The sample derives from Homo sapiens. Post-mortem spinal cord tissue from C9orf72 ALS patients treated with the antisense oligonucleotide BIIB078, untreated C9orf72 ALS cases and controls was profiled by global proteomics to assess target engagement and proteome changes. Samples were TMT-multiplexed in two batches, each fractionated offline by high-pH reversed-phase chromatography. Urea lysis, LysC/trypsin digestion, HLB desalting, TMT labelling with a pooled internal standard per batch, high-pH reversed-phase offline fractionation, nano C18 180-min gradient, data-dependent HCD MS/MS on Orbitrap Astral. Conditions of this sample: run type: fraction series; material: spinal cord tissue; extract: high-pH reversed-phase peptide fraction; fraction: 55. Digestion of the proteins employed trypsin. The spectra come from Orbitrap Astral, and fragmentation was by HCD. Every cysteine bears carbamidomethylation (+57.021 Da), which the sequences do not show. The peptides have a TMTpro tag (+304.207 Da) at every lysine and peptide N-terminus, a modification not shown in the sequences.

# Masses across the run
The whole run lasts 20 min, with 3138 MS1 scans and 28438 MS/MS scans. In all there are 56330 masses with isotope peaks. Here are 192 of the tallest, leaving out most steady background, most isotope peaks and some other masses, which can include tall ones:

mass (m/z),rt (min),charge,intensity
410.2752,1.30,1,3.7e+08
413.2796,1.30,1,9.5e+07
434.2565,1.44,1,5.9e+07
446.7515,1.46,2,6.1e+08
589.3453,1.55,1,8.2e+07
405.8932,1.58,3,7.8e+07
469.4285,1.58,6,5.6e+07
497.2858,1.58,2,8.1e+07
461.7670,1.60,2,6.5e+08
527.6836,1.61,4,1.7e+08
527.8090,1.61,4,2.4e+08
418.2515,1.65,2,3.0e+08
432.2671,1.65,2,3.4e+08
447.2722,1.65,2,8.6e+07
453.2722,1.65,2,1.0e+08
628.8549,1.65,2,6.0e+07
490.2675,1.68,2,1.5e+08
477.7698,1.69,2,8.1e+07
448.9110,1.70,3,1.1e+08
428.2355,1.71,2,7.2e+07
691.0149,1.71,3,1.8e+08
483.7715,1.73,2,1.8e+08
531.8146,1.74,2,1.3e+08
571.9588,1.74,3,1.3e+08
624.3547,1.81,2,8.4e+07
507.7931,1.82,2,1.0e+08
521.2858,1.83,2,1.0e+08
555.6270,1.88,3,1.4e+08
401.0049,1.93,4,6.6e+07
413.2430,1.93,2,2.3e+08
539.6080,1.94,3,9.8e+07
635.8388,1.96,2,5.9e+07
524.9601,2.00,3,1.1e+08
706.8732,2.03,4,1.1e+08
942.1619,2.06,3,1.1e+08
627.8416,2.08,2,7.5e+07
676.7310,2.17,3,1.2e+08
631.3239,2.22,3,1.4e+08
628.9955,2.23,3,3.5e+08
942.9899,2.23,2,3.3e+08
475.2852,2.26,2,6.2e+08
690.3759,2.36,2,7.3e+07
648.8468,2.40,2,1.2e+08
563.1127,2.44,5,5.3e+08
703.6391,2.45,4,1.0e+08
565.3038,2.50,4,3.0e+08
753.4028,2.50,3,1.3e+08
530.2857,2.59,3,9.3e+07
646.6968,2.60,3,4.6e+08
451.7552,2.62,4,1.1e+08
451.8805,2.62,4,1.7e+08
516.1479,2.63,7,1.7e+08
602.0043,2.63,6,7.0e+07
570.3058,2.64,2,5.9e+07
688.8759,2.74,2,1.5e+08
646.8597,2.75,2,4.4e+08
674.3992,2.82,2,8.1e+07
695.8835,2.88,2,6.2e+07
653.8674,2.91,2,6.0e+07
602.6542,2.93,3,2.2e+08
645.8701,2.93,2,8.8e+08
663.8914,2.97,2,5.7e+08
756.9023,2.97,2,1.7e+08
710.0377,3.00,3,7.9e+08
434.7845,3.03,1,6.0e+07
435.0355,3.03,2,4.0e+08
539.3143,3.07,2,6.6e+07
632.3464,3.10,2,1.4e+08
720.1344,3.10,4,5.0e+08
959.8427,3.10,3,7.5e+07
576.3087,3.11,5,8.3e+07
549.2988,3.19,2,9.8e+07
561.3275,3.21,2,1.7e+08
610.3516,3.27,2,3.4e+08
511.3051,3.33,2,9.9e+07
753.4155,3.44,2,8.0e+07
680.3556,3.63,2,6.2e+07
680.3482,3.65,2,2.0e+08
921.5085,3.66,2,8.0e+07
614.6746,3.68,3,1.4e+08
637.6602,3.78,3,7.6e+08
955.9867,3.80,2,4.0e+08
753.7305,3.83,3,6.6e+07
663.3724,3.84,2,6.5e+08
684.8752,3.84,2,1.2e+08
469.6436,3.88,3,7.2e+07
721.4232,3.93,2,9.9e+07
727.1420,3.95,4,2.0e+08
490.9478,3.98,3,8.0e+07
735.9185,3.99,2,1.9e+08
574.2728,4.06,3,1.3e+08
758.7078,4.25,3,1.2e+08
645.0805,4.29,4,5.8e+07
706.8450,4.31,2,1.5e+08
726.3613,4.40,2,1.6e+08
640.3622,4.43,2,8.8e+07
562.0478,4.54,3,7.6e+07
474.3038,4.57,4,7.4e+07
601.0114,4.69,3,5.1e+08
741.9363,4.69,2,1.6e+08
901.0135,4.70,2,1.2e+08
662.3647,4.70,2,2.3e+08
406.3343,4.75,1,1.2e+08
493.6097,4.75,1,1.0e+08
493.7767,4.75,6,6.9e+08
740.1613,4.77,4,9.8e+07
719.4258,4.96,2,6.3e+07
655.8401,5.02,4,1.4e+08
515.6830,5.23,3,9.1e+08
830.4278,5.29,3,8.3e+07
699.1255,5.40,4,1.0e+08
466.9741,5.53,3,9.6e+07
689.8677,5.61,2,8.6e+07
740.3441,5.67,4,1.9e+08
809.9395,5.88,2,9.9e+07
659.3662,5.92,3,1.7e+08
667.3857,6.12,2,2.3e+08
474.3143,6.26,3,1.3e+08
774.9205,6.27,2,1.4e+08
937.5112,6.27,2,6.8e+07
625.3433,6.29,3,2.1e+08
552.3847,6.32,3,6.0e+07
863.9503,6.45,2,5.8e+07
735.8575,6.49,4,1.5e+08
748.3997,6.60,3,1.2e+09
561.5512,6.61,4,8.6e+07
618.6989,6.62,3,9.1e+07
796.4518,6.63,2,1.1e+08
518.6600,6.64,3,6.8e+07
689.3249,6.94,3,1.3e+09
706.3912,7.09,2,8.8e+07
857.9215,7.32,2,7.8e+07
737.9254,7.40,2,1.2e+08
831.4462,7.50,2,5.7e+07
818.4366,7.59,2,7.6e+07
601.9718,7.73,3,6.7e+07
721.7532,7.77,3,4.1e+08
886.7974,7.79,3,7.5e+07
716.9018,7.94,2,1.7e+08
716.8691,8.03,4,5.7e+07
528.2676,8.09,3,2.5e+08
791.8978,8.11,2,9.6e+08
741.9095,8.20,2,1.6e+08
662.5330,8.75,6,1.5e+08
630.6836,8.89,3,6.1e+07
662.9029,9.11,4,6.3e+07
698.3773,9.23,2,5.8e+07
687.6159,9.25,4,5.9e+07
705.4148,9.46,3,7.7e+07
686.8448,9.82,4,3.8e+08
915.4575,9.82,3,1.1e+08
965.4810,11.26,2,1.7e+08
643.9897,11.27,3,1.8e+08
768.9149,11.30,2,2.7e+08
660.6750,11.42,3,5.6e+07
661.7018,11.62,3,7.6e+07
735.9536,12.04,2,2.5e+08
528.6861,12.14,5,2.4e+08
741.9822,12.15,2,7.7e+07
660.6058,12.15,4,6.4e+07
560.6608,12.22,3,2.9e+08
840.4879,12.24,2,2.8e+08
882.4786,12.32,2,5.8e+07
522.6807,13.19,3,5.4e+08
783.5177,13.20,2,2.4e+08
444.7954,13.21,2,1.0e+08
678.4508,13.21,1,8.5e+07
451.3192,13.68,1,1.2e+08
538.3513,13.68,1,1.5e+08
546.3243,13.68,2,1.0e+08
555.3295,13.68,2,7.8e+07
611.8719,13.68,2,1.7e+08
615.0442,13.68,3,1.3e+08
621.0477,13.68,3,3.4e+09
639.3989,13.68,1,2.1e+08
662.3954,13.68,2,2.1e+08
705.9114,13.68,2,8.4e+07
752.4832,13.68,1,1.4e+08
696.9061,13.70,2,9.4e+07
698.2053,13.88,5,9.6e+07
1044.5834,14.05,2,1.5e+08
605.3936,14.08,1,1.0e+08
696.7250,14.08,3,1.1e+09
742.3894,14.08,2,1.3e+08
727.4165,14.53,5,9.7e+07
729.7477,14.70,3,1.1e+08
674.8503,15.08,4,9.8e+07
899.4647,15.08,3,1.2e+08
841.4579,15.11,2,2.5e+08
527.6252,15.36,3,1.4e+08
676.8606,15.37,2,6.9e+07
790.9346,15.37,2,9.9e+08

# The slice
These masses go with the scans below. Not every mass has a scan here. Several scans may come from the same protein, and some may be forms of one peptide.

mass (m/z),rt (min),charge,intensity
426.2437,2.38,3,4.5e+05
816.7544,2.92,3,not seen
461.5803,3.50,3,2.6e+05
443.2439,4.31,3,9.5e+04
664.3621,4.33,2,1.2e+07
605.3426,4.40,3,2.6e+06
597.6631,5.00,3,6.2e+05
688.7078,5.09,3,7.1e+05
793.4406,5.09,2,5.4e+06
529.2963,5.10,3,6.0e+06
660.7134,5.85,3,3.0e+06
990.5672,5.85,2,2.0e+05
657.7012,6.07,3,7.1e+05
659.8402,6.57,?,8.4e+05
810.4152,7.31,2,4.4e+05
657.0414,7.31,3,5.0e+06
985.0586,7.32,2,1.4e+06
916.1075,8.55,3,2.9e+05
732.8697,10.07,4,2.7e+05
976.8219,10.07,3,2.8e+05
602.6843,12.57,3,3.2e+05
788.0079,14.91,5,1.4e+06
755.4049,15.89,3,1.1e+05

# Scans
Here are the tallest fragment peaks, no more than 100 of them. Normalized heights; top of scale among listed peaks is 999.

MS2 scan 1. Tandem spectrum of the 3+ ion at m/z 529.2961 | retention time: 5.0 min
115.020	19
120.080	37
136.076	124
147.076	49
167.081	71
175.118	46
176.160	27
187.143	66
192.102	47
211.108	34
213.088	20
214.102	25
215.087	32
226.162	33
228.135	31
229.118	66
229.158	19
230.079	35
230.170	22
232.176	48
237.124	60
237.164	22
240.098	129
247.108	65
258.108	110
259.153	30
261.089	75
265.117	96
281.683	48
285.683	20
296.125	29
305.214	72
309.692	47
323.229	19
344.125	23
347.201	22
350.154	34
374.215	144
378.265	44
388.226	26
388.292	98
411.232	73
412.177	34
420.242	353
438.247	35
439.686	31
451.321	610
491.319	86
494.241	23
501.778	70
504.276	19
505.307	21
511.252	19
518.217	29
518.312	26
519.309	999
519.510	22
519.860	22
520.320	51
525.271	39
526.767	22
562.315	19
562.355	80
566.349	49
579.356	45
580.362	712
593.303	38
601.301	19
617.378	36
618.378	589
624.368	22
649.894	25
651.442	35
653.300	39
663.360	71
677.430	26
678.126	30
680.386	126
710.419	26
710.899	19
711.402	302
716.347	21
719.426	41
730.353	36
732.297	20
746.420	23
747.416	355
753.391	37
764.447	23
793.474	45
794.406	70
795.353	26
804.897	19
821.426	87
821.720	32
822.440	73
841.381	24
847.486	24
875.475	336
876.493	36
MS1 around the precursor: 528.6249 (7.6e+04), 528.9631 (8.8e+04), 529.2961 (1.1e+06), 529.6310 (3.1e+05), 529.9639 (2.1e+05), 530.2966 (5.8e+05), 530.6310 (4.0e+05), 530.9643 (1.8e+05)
Candidate sequences:
  DVVEQMEK: 0.99
Source protein: Kinectin (KTN1, Q86UP2)
Labelled peaks:
| m/z | ion |
|---|---|
| 211.108 | int VE-H2O |
| 226.162 | y1++ |
| 229.118 | int VE |
| 240.098 | int EQ-H2O |
| 258.108 | int EQ |
| 261.089 | int ME |
| 281.683 | y2-H2O++ |
| 305.214 | cleaved tag |
| 347.201 | y3-H2O++ |
| 411.232 | y4-H2O++ |
| 420.242 | b1 |
| 451.321 | y1 |
| 491.319 | a2 |
| 519.309 | b2 |
| 562.355 | y2-H2O |
| 580.362 | y2 |
| 618.378 | b3 |
| 711.402 | y3 |
| 719.426 | a4 |
| 747.416 | b4 |
| 822.440 | y4-NH3 |
| 847.486 | a5 |
| 875.475 | b5 |

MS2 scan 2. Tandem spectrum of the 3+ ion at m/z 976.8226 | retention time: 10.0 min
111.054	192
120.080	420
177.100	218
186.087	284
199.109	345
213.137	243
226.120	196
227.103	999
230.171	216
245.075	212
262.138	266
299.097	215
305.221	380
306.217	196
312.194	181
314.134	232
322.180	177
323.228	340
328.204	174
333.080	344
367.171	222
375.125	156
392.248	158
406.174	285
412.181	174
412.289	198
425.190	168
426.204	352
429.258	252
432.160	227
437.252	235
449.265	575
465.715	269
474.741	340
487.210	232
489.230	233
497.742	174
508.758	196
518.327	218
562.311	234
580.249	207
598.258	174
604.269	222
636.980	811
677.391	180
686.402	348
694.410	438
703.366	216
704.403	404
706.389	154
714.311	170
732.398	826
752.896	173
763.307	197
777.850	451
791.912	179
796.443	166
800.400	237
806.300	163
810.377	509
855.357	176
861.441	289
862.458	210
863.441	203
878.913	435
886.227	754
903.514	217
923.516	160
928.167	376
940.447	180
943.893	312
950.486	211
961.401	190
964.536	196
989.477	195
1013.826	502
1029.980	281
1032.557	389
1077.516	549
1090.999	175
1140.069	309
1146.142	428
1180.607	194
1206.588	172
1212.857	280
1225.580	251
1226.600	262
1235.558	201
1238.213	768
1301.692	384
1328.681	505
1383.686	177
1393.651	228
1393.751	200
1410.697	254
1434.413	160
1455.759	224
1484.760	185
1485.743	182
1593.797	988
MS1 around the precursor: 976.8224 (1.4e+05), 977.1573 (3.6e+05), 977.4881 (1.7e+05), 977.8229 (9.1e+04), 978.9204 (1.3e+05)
Candidate sequences:
  SGPWESEFGQPELGSNDIQDK: 0.90
Source protein: Protein prune homolog 2 (PRUNE2, Q8WUY3)
Labelled peaks:
| m/z | ion |
|---|---|
| 120.080 | immonium F |
| 392.248 | b1 |
| 449.265 | b2 |
| 518.327 | a3 |
| 677.391 | y3-NH3 |
| 694.410 | y3 |
| 703.366 | y10-NH3++ |
| 704.403 | a4 |
| 732.398 | b4 |
| 861.441 | b5 |
| 1077.516 | b7 |
| 1180.607 | y8 |
| 1206.588 | b8-H2O |

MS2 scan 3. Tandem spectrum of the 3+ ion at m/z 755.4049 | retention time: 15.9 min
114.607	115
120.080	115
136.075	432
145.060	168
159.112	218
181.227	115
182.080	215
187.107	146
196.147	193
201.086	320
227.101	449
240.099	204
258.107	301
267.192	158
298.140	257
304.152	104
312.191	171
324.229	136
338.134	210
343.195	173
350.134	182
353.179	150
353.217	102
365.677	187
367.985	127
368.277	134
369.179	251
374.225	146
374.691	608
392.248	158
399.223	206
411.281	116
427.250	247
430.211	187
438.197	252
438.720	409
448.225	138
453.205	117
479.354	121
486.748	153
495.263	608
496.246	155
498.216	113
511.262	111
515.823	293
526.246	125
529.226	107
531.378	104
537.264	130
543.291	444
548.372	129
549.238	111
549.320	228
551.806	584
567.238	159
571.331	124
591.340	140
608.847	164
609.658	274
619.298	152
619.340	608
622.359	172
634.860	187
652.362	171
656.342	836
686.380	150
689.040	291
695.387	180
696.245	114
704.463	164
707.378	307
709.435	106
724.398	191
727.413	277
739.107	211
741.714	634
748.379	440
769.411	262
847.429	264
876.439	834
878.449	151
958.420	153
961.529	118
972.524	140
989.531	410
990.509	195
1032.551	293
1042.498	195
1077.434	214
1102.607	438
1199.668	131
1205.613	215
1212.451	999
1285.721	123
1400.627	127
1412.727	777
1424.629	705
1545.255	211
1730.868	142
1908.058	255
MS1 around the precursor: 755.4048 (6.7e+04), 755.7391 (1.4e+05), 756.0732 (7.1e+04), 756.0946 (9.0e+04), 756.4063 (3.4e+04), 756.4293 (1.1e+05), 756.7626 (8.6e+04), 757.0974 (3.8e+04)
Candidate sequences:
  ENAEQLLIALEPEAASVY: 0.90
Source protein: Heat shock 70 kDa protein 12B (HSPA12B, Q96MM6)
Labelled peaks:
| m/z | ion |
|---|---|
| 136.075 | immonium Y |
| 182.080 | y1 |
| 591.340 | a3 |
| 619.340 | b3 |
| 748.379 | b4 |
| 876.439 | b5 |
| 961.529 | a6 |
| 989.531 | b6 |
| 1102.607 | b7 |

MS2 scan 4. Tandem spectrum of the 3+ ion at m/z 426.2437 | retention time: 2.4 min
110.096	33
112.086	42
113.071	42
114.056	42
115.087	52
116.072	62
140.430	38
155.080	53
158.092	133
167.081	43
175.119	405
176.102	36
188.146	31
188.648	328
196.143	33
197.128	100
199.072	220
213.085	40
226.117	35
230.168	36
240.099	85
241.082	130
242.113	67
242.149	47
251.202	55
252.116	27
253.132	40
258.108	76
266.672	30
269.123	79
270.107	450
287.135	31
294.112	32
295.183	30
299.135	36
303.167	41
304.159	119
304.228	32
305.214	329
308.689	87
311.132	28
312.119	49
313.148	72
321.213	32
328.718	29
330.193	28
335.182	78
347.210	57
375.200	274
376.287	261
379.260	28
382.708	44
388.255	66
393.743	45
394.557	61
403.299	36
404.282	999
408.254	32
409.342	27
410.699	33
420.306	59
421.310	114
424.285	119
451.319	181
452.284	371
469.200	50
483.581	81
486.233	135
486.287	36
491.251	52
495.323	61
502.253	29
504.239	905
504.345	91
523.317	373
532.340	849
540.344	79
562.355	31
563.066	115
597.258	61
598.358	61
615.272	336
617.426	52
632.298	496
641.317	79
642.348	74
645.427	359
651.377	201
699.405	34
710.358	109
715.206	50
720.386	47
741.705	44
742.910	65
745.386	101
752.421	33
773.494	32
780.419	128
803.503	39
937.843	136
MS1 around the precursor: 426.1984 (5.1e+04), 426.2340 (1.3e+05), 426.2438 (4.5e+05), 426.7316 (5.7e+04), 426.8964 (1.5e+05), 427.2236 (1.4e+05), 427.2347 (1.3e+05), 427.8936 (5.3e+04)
Candidate sequences:
  VQLQEAER: 0.99
Source protein: Kinectin (KTN1, Q86UP2)
Labelled peaks:
| m/z | ion |
|---|---|
| 112.086 | immonium R-NH3 |
| 158.092 | y1-NH3 |
| 175.119 | y1 |
| 240.099 | int QE-H2O |
| 242.149 | int QL |
| 258.108 | int QE |
| 287.135 | y2-NH3 |
| 304.159 | y2 |
| 305.214 | cleaved tag |
| 375.200 | y3 |
| 376.287 | a1 |
| 404.282 | b1 |
| 486.233 | y4-H2O |
| 504.239 | y4 |
| 504.345 | a2 |
| 532.340 | b2 |
| 615.272 | y5-NH3 |
| 617.426 | a3 |
| 632.298 | y5 |
| 645.427 | b3 |
| 745.386 | y6 |
| 773.494 | b4 |

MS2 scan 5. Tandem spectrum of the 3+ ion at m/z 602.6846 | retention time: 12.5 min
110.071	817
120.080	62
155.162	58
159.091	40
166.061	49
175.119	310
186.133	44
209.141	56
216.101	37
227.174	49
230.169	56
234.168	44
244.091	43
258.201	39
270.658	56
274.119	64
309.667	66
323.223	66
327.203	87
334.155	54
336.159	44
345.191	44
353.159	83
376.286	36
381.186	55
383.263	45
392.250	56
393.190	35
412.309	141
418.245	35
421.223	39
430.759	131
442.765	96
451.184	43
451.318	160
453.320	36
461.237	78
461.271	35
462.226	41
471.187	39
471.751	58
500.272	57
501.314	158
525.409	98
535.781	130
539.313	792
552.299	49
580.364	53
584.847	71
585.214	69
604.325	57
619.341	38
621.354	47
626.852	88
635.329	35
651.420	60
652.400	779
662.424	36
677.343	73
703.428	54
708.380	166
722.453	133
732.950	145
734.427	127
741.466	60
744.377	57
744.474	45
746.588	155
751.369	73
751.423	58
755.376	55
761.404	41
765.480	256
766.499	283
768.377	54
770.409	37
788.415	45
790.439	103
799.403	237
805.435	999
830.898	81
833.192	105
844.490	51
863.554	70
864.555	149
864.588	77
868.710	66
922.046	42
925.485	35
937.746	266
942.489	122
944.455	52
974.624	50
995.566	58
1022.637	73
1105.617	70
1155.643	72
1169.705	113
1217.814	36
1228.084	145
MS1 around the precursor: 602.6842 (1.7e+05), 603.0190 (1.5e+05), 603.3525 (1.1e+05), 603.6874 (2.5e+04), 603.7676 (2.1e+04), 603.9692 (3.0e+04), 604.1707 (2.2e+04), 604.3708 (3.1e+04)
Candidate sequences:
  SFIIVHPSWFIR: 0.99
Source protein: Protein prune homolog 2 (PRUNE2, Q8WUY3)
Labelled peaks:
| m/z | ion |
|---|---|
| 110.071 | immonium H |
| 120.080 | immonium F |
| 159.091 | immonium W |
| 175.119 | y1 |
| 227.174 | int II |
| 274.119 | int SW |
| 334.155 | int WF |
| 392.250 | b1 |
| 418.245 | y3-NH3 |
| 421.223 | int VHPS |
| 471.751 | y7++ |
| 501.314 | b6++ |
| 539.313 | b2 |
| 604.325 | y4-NH3 |
| 621.354 | y4 |
| 652.400 | b3 |
| 708.380 | y5 |
| 765.480 | b4 |
| 788.415 | y6-NH3 |
| 805.435 | y6 |
| 864.555 | b5 |
| 925.485 | y7-NH3 |
| 942.489 | y7 |

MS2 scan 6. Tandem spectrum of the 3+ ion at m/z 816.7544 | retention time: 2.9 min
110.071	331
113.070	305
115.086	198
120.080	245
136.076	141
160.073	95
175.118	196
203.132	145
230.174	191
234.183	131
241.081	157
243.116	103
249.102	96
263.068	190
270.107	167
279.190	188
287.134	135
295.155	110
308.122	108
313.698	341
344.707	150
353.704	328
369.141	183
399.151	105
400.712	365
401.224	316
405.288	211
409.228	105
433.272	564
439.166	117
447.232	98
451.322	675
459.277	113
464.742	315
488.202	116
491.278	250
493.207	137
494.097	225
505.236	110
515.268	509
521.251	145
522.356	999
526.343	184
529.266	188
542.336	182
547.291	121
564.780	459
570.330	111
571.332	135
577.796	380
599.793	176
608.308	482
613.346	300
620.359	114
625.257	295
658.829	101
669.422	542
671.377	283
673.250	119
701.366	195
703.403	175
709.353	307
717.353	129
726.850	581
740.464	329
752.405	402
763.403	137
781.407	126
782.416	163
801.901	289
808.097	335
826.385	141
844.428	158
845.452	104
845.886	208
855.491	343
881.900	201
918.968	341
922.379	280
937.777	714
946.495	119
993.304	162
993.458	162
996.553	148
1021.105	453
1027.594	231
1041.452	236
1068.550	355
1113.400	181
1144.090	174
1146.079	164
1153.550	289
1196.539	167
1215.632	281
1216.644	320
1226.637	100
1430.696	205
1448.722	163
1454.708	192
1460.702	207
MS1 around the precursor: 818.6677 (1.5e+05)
Candidate sequences:
  QHTEQEASYGRDAFAK isolated at M+2: 0.80
  QHTEQ[Deamidated]EASYGRDAFAK isolated at M+1: 0.05
Source protein: Unconventional myosin-Id (MYO1D, O94832)
Labelled peaks (first sequence):
| m/z | ion |
|---|---|
| 110.071 | immonium H |
| 120.080 | immonium F |
| 136.076 | immonium Y |
| 308.122 | int SYG |
| 400.712 | b4++ |
| 433.272 | b1 |
| 451.322 | y1 |
| 464.742 | b5++ |
| 522.356 | y2 |
| 529.266 | b6++ |
| 542.336 | a2 |
| 564.780 | b7++ |
| 570.330 | b2 |
| 571.332 | b2 isotope |
| 599.793 | b8-NH3++ |
| 608.308 | b8++ |
| 669.422 | y3 |
| 671.377 | b3 |
| 740.464 | y4 |
| 782.416 | b4-H2O |
| 855.491 | y5 |

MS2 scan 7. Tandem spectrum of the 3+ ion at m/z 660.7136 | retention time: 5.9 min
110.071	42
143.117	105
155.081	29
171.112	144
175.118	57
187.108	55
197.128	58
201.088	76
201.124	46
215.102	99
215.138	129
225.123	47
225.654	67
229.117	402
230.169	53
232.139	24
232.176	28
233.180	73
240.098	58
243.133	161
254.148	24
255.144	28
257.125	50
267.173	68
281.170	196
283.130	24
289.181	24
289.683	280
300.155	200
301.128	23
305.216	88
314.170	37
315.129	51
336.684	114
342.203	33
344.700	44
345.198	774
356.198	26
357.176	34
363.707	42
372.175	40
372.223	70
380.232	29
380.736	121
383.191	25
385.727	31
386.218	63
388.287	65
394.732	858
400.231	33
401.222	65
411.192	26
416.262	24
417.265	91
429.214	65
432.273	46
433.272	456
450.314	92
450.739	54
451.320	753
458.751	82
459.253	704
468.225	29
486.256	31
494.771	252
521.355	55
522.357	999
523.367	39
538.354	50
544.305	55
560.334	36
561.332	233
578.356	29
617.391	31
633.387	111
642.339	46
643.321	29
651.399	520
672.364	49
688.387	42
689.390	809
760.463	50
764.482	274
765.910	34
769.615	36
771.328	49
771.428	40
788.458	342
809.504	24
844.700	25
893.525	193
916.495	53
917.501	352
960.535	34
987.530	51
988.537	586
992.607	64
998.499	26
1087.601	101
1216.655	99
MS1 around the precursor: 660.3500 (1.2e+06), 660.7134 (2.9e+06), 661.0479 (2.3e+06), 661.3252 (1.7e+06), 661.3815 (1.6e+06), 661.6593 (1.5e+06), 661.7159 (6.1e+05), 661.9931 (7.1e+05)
Candidate sequences:
  QQQVEAVELEAK: 0.99
Source protein: Kinectin (KTN1, Q86UP2)
Labelled peaks:
| m/z | ion |
|---|---|
| 143.117 | int AV-CO |
| 171.112 | int AV |
| 201.088 | int EA |
| 201.124 | int VE-CO |
| 215.138 | int EL-CO |
| 225.123 | int EL-H2O |
| 229.117 | int VE |
| 243.133 | int EL |
| 257.125 | int QQ |
| 300.155 | int VEA |
| 305.216 | cleaved tag |
| 314.170 | int LEA |
| 342.203 | int VEL |
| 357.176 | int QVE |
| 372.175 | int ELE |
| 433.272 | b1 |
| 451.320 | y1 |
| 522.357 | y2 |
| 544.305 | b2-NH3 |
| 561.332 | b2 |
| 633.387 | y3-H2O |
| 651.399 | y3 |
| 672.364 | b3-NH3 |
| 689.390 | b3 |
| 760.463 | a4 |
| 764.482 | y4 |
| 771.428 | b4-NH3 |
| 788.458 | b4 |
| 893.525 | y5 |
| 917.501 | b5 |
| 988.537 | b6 |
| 1087.601 | b7 |
| 1216.655 | b8 |

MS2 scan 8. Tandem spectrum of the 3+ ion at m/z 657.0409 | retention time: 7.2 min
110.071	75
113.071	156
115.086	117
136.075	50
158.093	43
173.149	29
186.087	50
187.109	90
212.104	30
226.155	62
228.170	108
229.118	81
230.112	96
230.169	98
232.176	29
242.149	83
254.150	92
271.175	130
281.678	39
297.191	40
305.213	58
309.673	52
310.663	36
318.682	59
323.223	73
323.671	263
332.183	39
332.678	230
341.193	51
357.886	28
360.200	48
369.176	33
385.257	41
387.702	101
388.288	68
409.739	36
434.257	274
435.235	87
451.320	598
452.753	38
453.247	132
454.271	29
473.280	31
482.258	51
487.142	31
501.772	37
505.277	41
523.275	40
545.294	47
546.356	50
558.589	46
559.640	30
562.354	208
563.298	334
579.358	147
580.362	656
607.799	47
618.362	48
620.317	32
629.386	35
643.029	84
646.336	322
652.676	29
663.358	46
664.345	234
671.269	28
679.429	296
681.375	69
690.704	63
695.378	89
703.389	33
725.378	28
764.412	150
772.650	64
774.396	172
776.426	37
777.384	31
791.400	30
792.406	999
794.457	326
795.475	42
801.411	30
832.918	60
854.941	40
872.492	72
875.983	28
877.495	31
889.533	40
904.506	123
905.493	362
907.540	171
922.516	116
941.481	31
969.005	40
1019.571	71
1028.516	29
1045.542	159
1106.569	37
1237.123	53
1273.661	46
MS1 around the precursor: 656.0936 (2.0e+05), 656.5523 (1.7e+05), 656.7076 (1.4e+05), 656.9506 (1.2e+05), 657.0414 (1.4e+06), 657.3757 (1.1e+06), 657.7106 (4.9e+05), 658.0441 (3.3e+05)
Candidate sequences:
  EETQ[Deamidated]LRLDVEK: 0.65
  EETQLRLDVEK isolated at M+1: 0.25
Source protein: Protein RUFY3 (RUFY3, Q7L099)
Labelled peaks (first sequence):
| m/z | ion |
|---|---|
| 281.678 | y2-H2O++ |
| 305.213 | cleaved tag |
| 434.257 | b1 |
| 451.320 | y1 |
| 454.271 | y5++ |
| 523.275 | b6-NH3++ |
| 562.354 | y2-H2O |
| 563.298 | b2 |
| 580.362 | y2 |
| 646.336 | b3-H2O |
| 664.345 | b3 |
| 679.429 | y3 |
| 695.378 | b9++ |
| 794.457 | y4 |
| 889.533 | y5-H2O |
| 907.540 | y5 |
| 1045.542 | b6-NH3 |
| 1273.661 | b8-NH3 |

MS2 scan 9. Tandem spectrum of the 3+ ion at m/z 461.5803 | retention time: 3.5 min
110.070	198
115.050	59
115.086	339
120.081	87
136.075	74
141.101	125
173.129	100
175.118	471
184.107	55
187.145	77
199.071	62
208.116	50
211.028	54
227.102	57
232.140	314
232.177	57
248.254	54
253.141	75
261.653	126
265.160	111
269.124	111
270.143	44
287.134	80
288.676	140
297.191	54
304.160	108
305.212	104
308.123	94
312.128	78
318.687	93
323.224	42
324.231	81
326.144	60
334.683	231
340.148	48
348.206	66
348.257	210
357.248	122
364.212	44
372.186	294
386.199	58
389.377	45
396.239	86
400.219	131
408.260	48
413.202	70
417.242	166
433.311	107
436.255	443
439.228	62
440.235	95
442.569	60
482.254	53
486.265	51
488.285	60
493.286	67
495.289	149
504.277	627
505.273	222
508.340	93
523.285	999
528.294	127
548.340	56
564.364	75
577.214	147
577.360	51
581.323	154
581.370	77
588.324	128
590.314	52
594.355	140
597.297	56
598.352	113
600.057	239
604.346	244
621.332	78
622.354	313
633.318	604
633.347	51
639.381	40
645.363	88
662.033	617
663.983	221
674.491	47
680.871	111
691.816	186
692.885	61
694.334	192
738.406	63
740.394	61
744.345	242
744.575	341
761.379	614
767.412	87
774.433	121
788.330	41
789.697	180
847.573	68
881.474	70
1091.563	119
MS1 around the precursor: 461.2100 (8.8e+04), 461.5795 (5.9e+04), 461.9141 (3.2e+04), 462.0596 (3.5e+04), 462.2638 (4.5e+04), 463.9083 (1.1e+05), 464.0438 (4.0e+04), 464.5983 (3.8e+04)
Candidate sequences:
  MSVQESLER: 0.99
Source protein: Glutamate dehydrogenase 1, mitochondrial (GLUD1, P00367)
Labelled peaks:
| m/z | ion |
|---|---|
| 175.118 | y1 |
| 287.134 | y2-NH3 |
| 304.160 | y2 |
| 305.212 | cleaved tag |
| 372.186 | y6-H2O++ |
| 400.219 | y3-NH3 |
| 408.260 | a1 |
| 417.242 | y3 |
| 436.255 | b1 |
| 486.265 | y4-H2O |
| 495.289 | a2 |
| 504.277 | y4 |
| 505.273 | b2-H2O |
| 523.285 | b2 |
| 594.355 | a3 |
| 604.346 | b3-H2O |
| 622.354 | b3 |
| 633.318 | y5 |
| 744.345 | y6-NH3 |
| 761.379 | y6 |

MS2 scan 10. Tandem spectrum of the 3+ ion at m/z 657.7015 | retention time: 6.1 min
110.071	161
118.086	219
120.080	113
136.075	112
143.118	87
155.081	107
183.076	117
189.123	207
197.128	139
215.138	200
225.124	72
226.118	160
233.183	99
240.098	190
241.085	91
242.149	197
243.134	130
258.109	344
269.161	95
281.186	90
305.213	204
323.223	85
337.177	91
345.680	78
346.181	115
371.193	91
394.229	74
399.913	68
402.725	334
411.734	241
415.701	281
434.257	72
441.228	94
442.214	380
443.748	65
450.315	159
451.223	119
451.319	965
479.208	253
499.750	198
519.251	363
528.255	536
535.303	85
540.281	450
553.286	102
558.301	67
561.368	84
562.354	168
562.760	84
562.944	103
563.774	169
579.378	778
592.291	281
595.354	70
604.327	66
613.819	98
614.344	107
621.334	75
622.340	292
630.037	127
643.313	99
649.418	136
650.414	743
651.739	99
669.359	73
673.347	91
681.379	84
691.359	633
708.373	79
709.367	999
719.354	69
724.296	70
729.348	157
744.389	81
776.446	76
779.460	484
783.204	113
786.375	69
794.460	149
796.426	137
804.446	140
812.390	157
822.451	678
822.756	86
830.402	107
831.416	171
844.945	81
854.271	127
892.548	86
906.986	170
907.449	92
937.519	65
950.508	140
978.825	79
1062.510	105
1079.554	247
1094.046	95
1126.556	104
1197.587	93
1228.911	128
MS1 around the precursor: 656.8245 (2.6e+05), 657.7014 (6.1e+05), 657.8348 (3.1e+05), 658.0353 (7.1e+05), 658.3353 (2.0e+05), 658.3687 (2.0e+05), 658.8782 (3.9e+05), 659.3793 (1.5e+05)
Candidate sequences:
  ETSSLQELEAQK: 0.99
Source protein: Epidermal growth factor receptor substrate 15-like 1 (EPS15L1, Q9UBC2)
Labelled peaks:
| m/z | ion |
|---|---|
| 305.213 | cleaved tag |
| 371.193 | int LQE |
| 434.257 | b1 |
| 451.319 | y1 |
| 535.303 | b2 |
| 561.368 | y2-H2O |
| 562.354 | y2-NH3 |
| 579.378 | y2 |
| 604.327 | b3-H2O |
| 622.340 | b3 |
| 650.414 | y3 |
| 691.359 | b4-H2O |
| 709.367 | b4 |
| 779.460 | y4 |
| 794.460 | a5 |
| 804.446 | b5-H2O |
| 822.451 | b5 |
| 892.548 | y5 |
| 950.508 | b6 |
| 1079.554 | b7 |

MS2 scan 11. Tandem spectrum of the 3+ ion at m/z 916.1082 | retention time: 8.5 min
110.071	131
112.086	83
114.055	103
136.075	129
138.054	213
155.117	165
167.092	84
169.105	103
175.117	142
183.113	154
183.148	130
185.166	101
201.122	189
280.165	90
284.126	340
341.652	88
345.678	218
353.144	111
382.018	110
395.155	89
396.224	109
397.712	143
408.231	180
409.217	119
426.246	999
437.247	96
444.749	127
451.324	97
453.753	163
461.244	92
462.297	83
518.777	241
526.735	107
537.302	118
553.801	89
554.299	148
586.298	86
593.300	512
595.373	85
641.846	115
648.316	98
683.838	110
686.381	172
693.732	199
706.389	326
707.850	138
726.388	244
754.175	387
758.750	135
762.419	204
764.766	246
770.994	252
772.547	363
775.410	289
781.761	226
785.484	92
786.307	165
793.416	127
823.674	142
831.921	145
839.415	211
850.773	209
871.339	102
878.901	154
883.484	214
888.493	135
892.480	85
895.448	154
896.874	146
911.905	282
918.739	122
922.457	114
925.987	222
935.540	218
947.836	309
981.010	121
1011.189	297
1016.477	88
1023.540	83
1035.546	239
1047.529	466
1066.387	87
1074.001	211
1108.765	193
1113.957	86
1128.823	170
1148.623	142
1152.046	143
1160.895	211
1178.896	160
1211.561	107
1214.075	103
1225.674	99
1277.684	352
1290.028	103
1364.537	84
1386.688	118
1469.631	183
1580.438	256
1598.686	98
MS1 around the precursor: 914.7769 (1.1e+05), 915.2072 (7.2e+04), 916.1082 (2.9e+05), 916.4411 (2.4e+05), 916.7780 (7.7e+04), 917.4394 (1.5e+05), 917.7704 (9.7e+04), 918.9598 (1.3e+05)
Candidate sequences:
  CGALSLELEPADCGQDTAGAPPGR: 0.90
Source protein: Heat shock 70 kDa protein 12B (HSPA12B, Q96MM6)
Labelled peaks:
| m/z | ion |
|---|---|
| 112.086 | immonium R-NH3 |
| 175.117 | y1 |
| 408.231 | y4-H2O |
| 409.217 | y4-NH3 |
| 426.246 | y4 |
| 437.247 | a1 |
| 554.299 | y6 |
| 593.300 | b3 |
| 706.389 | b4 |
| 726.388 | y8 |
| 775.410 | b5-H2O |
| 793.416 | b5 |
| 888.493 | b6-H2O |
| 911.905 | y18-H2O++ |
| 1035.546 | b7 |
| 1148.623 | b8 |
| 1277.684 | b9 |
| 1469.631 | y15 |
| 1598.686 | y16 |

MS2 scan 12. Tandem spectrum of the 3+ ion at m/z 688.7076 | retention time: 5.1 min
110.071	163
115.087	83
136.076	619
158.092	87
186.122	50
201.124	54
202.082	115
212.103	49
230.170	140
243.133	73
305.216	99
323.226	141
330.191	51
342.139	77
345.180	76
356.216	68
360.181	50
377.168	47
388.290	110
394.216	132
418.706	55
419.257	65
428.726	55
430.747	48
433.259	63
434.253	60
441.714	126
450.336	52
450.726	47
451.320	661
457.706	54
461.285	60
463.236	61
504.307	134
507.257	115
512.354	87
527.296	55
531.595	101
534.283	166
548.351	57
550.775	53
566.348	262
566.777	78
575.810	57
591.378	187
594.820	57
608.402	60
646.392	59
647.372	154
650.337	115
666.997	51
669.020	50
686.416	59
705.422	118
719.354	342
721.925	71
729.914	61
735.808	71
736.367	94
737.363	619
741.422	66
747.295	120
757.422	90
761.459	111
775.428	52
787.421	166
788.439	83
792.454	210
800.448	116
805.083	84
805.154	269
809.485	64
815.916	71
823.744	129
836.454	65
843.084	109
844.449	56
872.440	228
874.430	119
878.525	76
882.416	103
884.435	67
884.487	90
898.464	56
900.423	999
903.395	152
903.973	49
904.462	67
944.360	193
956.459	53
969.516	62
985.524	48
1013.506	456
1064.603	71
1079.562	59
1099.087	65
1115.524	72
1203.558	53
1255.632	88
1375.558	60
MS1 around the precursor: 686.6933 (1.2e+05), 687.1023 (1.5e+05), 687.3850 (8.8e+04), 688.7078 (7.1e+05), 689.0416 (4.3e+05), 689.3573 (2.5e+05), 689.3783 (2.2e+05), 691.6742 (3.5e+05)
Candidate sequences:
  EESSYILESN[Deamidated]RK: 0.90
Source protein: Protein RUFY3 (RUFY3, Q7L099)
Labelled peaks:
| m/z | ion |
|---|---|
| 136.076 | immonium Y |
| 356.216 | int ILE |
| 434.253 | b1 |
| 451.320 | y1 |
| 650.337 | b3 |
| 705.422 | y3-NH3 |
| 719.354 | b4-H2O |
| 737.363 | b4 |
| 792.454 | y4-NH3 |
| 809.485 | y4 |
| 882.416 | b5-H2O |
| 900.423 | b5 |
| 1013.506 | b6 |
| 1255.632 | b8 |

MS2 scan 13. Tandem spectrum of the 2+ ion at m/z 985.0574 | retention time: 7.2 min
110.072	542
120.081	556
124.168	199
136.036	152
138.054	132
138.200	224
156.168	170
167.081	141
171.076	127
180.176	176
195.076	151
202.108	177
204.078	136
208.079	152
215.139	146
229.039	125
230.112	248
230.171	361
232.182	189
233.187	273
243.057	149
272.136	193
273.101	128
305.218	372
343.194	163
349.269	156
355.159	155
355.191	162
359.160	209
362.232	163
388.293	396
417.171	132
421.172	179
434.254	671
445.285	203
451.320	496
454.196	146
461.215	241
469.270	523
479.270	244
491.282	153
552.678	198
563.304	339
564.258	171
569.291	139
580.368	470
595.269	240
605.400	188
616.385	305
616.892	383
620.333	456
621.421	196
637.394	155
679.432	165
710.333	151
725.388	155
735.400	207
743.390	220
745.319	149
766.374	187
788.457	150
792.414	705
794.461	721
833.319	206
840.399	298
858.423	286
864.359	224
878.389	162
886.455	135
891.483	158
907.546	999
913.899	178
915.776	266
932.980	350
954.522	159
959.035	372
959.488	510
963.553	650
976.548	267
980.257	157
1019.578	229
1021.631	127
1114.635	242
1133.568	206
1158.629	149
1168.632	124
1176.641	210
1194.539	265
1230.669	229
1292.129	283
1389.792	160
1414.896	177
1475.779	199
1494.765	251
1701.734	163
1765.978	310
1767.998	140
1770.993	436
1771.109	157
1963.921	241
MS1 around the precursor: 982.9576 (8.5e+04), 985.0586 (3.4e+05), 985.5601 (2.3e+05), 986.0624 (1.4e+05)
Candidate sequences:
  EETQ[Deamidated]LRLDVEK: 0.85
Source protein: Protein RUFY3 (RUFY3, Q7L099)
Labelled peaks:
| m/z | ion |
|---|---|
| 434.254 | b1 |
| 451.320 | y1 |
| 563.304 | b2 |
| 580.368 | y2 |
| 679.432 | y3 |
| 794.461 | y4 |
| 907.546 | y5 |
| 976.548 | parent-NH3++ |
| 1158.629 | b7-NH3 |
| 1389.792 | y9-NH3 |

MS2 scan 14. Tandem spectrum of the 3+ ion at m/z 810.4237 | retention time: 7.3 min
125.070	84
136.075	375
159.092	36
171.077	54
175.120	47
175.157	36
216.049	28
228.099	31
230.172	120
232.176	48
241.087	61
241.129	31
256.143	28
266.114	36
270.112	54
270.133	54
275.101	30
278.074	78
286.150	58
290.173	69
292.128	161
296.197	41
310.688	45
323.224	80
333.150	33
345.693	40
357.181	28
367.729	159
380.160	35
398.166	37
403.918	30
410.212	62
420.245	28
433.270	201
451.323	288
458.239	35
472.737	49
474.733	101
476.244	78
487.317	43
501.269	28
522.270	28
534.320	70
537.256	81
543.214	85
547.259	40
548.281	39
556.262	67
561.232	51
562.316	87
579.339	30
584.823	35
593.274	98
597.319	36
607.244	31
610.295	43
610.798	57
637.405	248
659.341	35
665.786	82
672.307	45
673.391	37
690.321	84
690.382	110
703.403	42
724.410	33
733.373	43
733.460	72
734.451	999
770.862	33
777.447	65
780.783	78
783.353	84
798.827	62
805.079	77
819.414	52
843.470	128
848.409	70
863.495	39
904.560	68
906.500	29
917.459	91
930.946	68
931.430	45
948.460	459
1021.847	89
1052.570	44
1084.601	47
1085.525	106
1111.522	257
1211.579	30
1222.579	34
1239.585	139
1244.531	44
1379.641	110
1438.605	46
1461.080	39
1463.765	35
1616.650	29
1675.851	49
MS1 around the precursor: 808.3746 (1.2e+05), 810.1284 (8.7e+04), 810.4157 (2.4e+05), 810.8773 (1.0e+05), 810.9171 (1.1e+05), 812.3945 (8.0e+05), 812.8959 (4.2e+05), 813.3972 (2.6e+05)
Candidate sequences:
  QEQEEYQ[Deamidated]REGIPWK: 0.90
Source protein: Unconventional myosin-Id (MYO1D, O94832)
Labelled peaks:
| m/z | ion |
|---|---|
| 136.075 | immonium Y |
| 159.092 | immonium W |
| 286.150 | int Q[Deamidated]R |
| 310.688 | y2-NH3++ |
| 367.729 | y3++ |
| 433.270 | b1 |
| 451.323 | y1 |
| 534.320 | a2 |
| 562.316 | b2 |
| 637.405 | y2 |
| 690.321 | b8-NH3++ |
| 690.382 | b3 |
| 734.451 | y3 |
| 783.353 | b10-NH3++ |
| 819.414 | b4 |
| 848.409 | b11++ |
| 904.560 | y5 |
| 931.430 | b5-NH3 |
| 948.460 | b5 |
| 1111.522 | b6 |
| 1379.641 | b8-NH3 |

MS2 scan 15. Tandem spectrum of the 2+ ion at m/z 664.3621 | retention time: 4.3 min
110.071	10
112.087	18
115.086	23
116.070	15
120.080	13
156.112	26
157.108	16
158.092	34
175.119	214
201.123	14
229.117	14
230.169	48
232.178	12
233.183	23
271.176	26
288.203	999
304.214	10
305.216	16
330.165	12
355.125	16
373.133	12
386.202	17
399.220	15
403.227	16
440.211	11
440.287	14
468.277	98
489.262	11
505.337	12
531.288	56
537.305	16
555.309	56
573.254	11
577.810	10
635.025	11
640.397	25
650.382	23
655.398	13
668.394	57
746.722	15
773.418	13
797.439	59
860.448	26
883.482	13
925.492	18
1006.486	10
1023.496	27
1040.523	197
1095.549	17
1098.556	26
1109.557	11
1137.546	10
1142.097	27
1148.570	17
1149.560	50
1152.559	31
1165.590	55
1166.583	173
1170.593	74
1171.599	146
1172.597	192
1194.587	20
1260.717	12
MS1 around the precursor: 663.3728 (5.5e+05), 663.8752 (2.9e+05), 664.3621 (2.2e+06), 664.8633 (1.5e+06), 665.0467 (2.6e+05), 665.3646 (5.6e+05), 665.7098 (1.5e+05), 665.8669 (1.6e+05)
Candidate sequences:
  YSLEQDIR: 0.99
Source protein: Epidermal growth factor receptor substrate 15-like 1 (EPS15L1, Q9UBC2)
Labelled peaks:
| m/z | ion |
|---|---|
| 112.087 | immonium R-NH3 |
| 157.108 | y1-H2O |
| 158.092 | y1-NH3 |
| 175.119 | y1 |
| 201.123 | int SL |
| 229.117 | int DI |
| 271.176 | y2-NH3 |
| 288.203 | y2 |
| 305.216 | cleaved tag |
| 330.165 | int SLE |
| 355.125 | int EQD-H2O |
| 373.133 | int EQD |
| 386.202 | y3-NH3 |
| 403.227 | y3 |
| 440.287 | a1 |
| 468.277 | b1 |
| 531.288 | y4 |
| 537.305 | b2-H2O |
| 555.309 | b2 |
| 640.397 | a3 |
| 650.382 | b3-H2O |
| 668.394 | b3 |
| 773.418 | y6 |
| 797.439 | b4 |
| 860.448 | y7 |
| 925.492 | b5 |
| 1023.496 | b6-NH3 |
| 1040.523 | b6 |

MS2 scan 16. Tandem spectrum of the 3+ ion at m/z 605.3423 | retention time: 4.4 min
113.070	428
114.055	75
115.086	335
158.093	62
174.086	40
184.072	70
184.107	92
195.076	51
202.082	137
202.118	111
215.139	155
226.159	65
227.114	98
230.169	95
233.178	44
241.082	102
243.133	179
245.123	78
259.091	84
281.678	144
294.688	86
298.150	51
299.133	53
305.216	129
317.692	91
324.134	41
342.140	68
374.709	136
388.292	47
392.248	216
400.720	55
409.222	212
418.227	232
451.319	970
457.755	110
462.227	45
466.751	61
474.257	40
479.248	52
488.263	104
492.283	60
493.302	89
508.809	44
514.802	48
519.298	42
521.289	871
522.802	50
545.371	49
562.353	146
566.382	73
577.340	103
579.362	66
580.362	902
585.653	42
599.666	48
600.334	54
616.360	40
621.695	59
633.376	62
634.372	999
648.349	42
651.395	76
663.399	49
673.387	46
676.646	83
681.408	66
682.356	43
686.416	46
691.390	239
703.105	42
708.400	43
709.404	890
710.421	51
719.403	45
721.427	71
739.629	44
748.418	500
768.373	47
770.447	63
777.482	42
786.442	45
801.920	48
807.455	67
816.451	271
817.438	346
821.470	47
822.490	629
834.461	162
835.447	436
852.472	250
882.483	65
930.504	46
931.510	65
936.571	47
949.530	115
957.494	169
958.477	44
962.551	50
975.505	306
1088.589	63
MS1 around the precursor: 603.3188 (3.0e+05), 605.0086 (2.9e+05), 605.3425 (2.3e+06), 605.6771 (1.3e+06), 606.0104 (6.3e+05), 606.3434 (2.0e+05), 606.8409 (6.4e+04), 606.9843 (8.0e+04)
Candidate sequences:
  SELNSR[Deamidated]LEEK: 0.90
Source protein: Protein RUFY3 (RUFY3, Q7L099)
Labelled peaks:
| m/z | ion |
|---|---|
| 174.086 | int NS-CO |
| 184.072 | int NS-H2O |
| 202.082 | int NS |
| 215.139 | int EL-CO |
| 227.114 | int SR[Deamidated]-H2O |
| 241.082 | int EE-H2O |
| 243.133 | int EL |
| 245.123 | int SR[Deamidated] |
| 259.091 | int EE |
| 281.678 | y2-H2O++ |
| 305.216 | cleaved tag |
| 392.248 | b1 |
| 451.319 | y1 |
| 521.289 | b2 |
| 562.353 | y2-H2O |
| 580.362 | y2 |
| 599.666 | parent-NH3+++ |
| 616.360 | b3-H2O |
| 634.372 | b3 |
| 682.356 | b9++ |
| 691.390 | y3-H2O |
| 709.404 | y3 |
| 748.418 | b4 |
| 807.455 | a5 |
| 817.438 | b5-H2O |
| 822.490 | y4 |
| 835.447 | b5 |
| 962.551 | y5-NH3 |
| 975.505 | b6-NH3 |
| 1088.589 | b7-NH3 |

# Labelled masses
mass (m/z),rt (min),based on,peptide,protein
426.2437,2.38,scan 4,VQLQEAER,KTN1
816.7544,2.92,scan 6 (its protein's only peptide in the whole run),QHTEQEASYGRDAFAK isolated at M+2 (uncertain),MYO1D (rests on one peptide)
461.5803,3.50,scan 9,MSVQESLER,GLUD1
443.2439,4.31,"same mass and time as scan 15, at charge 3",YSLEQDIR,EPS15L1
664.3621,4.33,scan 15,YSLEQDIR,EPS15L1
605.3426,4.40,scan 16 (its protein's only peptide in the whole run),SELNSR[Deamidated]LEEK,RUFY3 (rests on one peptide)
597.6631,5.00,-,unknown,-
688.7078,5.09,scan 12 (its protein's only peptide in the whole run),EESSYILESN[Deamidated]RK,RUFY3 (rests on one peptide)
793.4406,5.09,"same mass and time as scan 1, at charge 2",DVVEQMEK,KTN1
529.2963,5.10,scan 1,DVVEQMEK,KTN1
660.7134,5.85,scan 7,QQQVEAVELEAK,KTN1
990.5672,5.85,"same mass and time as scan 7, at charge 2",QQQVEAVELEAK,KTN1
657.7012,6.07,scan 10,ETSSLQELEAQK,EPS15L1
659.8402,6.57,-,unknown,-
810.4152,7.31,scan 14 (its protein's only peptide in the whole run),QEQEEYQ[Deamidated]REGIPWK,MYO1D (rests on one peptide)
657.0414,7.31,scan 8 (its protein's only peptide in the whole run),EETQ[Deamidated]LRLDVEK (uncertain),RUFY3 (rests on one peptide)
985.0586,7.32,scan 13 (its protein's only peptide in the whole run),EETQ[Deamidated]LRLDVEK,RUFY3 (rests on one peptide)
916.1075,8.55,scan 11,CGALSLELEPADCGQDTAGAPPGR,HSPA12B
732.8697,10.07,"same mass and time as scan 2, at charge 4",SGPWESEFGQPELGSNDIQDK,PRUNE2
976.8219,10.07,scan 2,SGPWESEFGQPELGSNDIQDK,PRUNE2
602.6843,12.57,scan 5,SFIIVHPSWFIR,PRUNE2
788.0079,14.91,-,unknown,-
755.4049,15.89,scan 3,ENAEQLLIALEPEAASVY,HSPA12B

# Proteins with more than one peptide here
- Scans 1, 4 and 7: 3 peptides of Kinectin (KTN1, Q86UP2). These scans cover residues 488-495, 728-735 and 1062-1073 of its 1357 residues.
- Scans 2 and 5: 2 peptides of Protein prune homolog 2 (PRUNE2, Q8WUY3). These scans cover residues 713-733 and 2995-3006 of its 3088 residues.
- Scans 3 and 11: 2 peptides of Heat shock 70 kDa protein 12B (HSPA12B, Q96MM6). These scans cover residues 232-249 and 627-650 of its 686 residues.
- Scans 6 and 14: 2 peptides of Unconventional myosin-Id (MYO1D, O94832). These scans cover residues 330-345 and 418-431 of its 1006 residues.
- Scans 8, 12, 13 and 16: 3 peptides of Protein RUFY3 (RUFY3, Q7L099). These scans cover residues 318-329, 351-361 and 423-432 of its 469 residues.
- Scans 10 and 15: 2 peptides of Epidermal growth factor receptor substrate 15-like 1 (EPS15L1, Q9UBC2). These scans cover residues 401-408 and 431-442 of its 864 residues.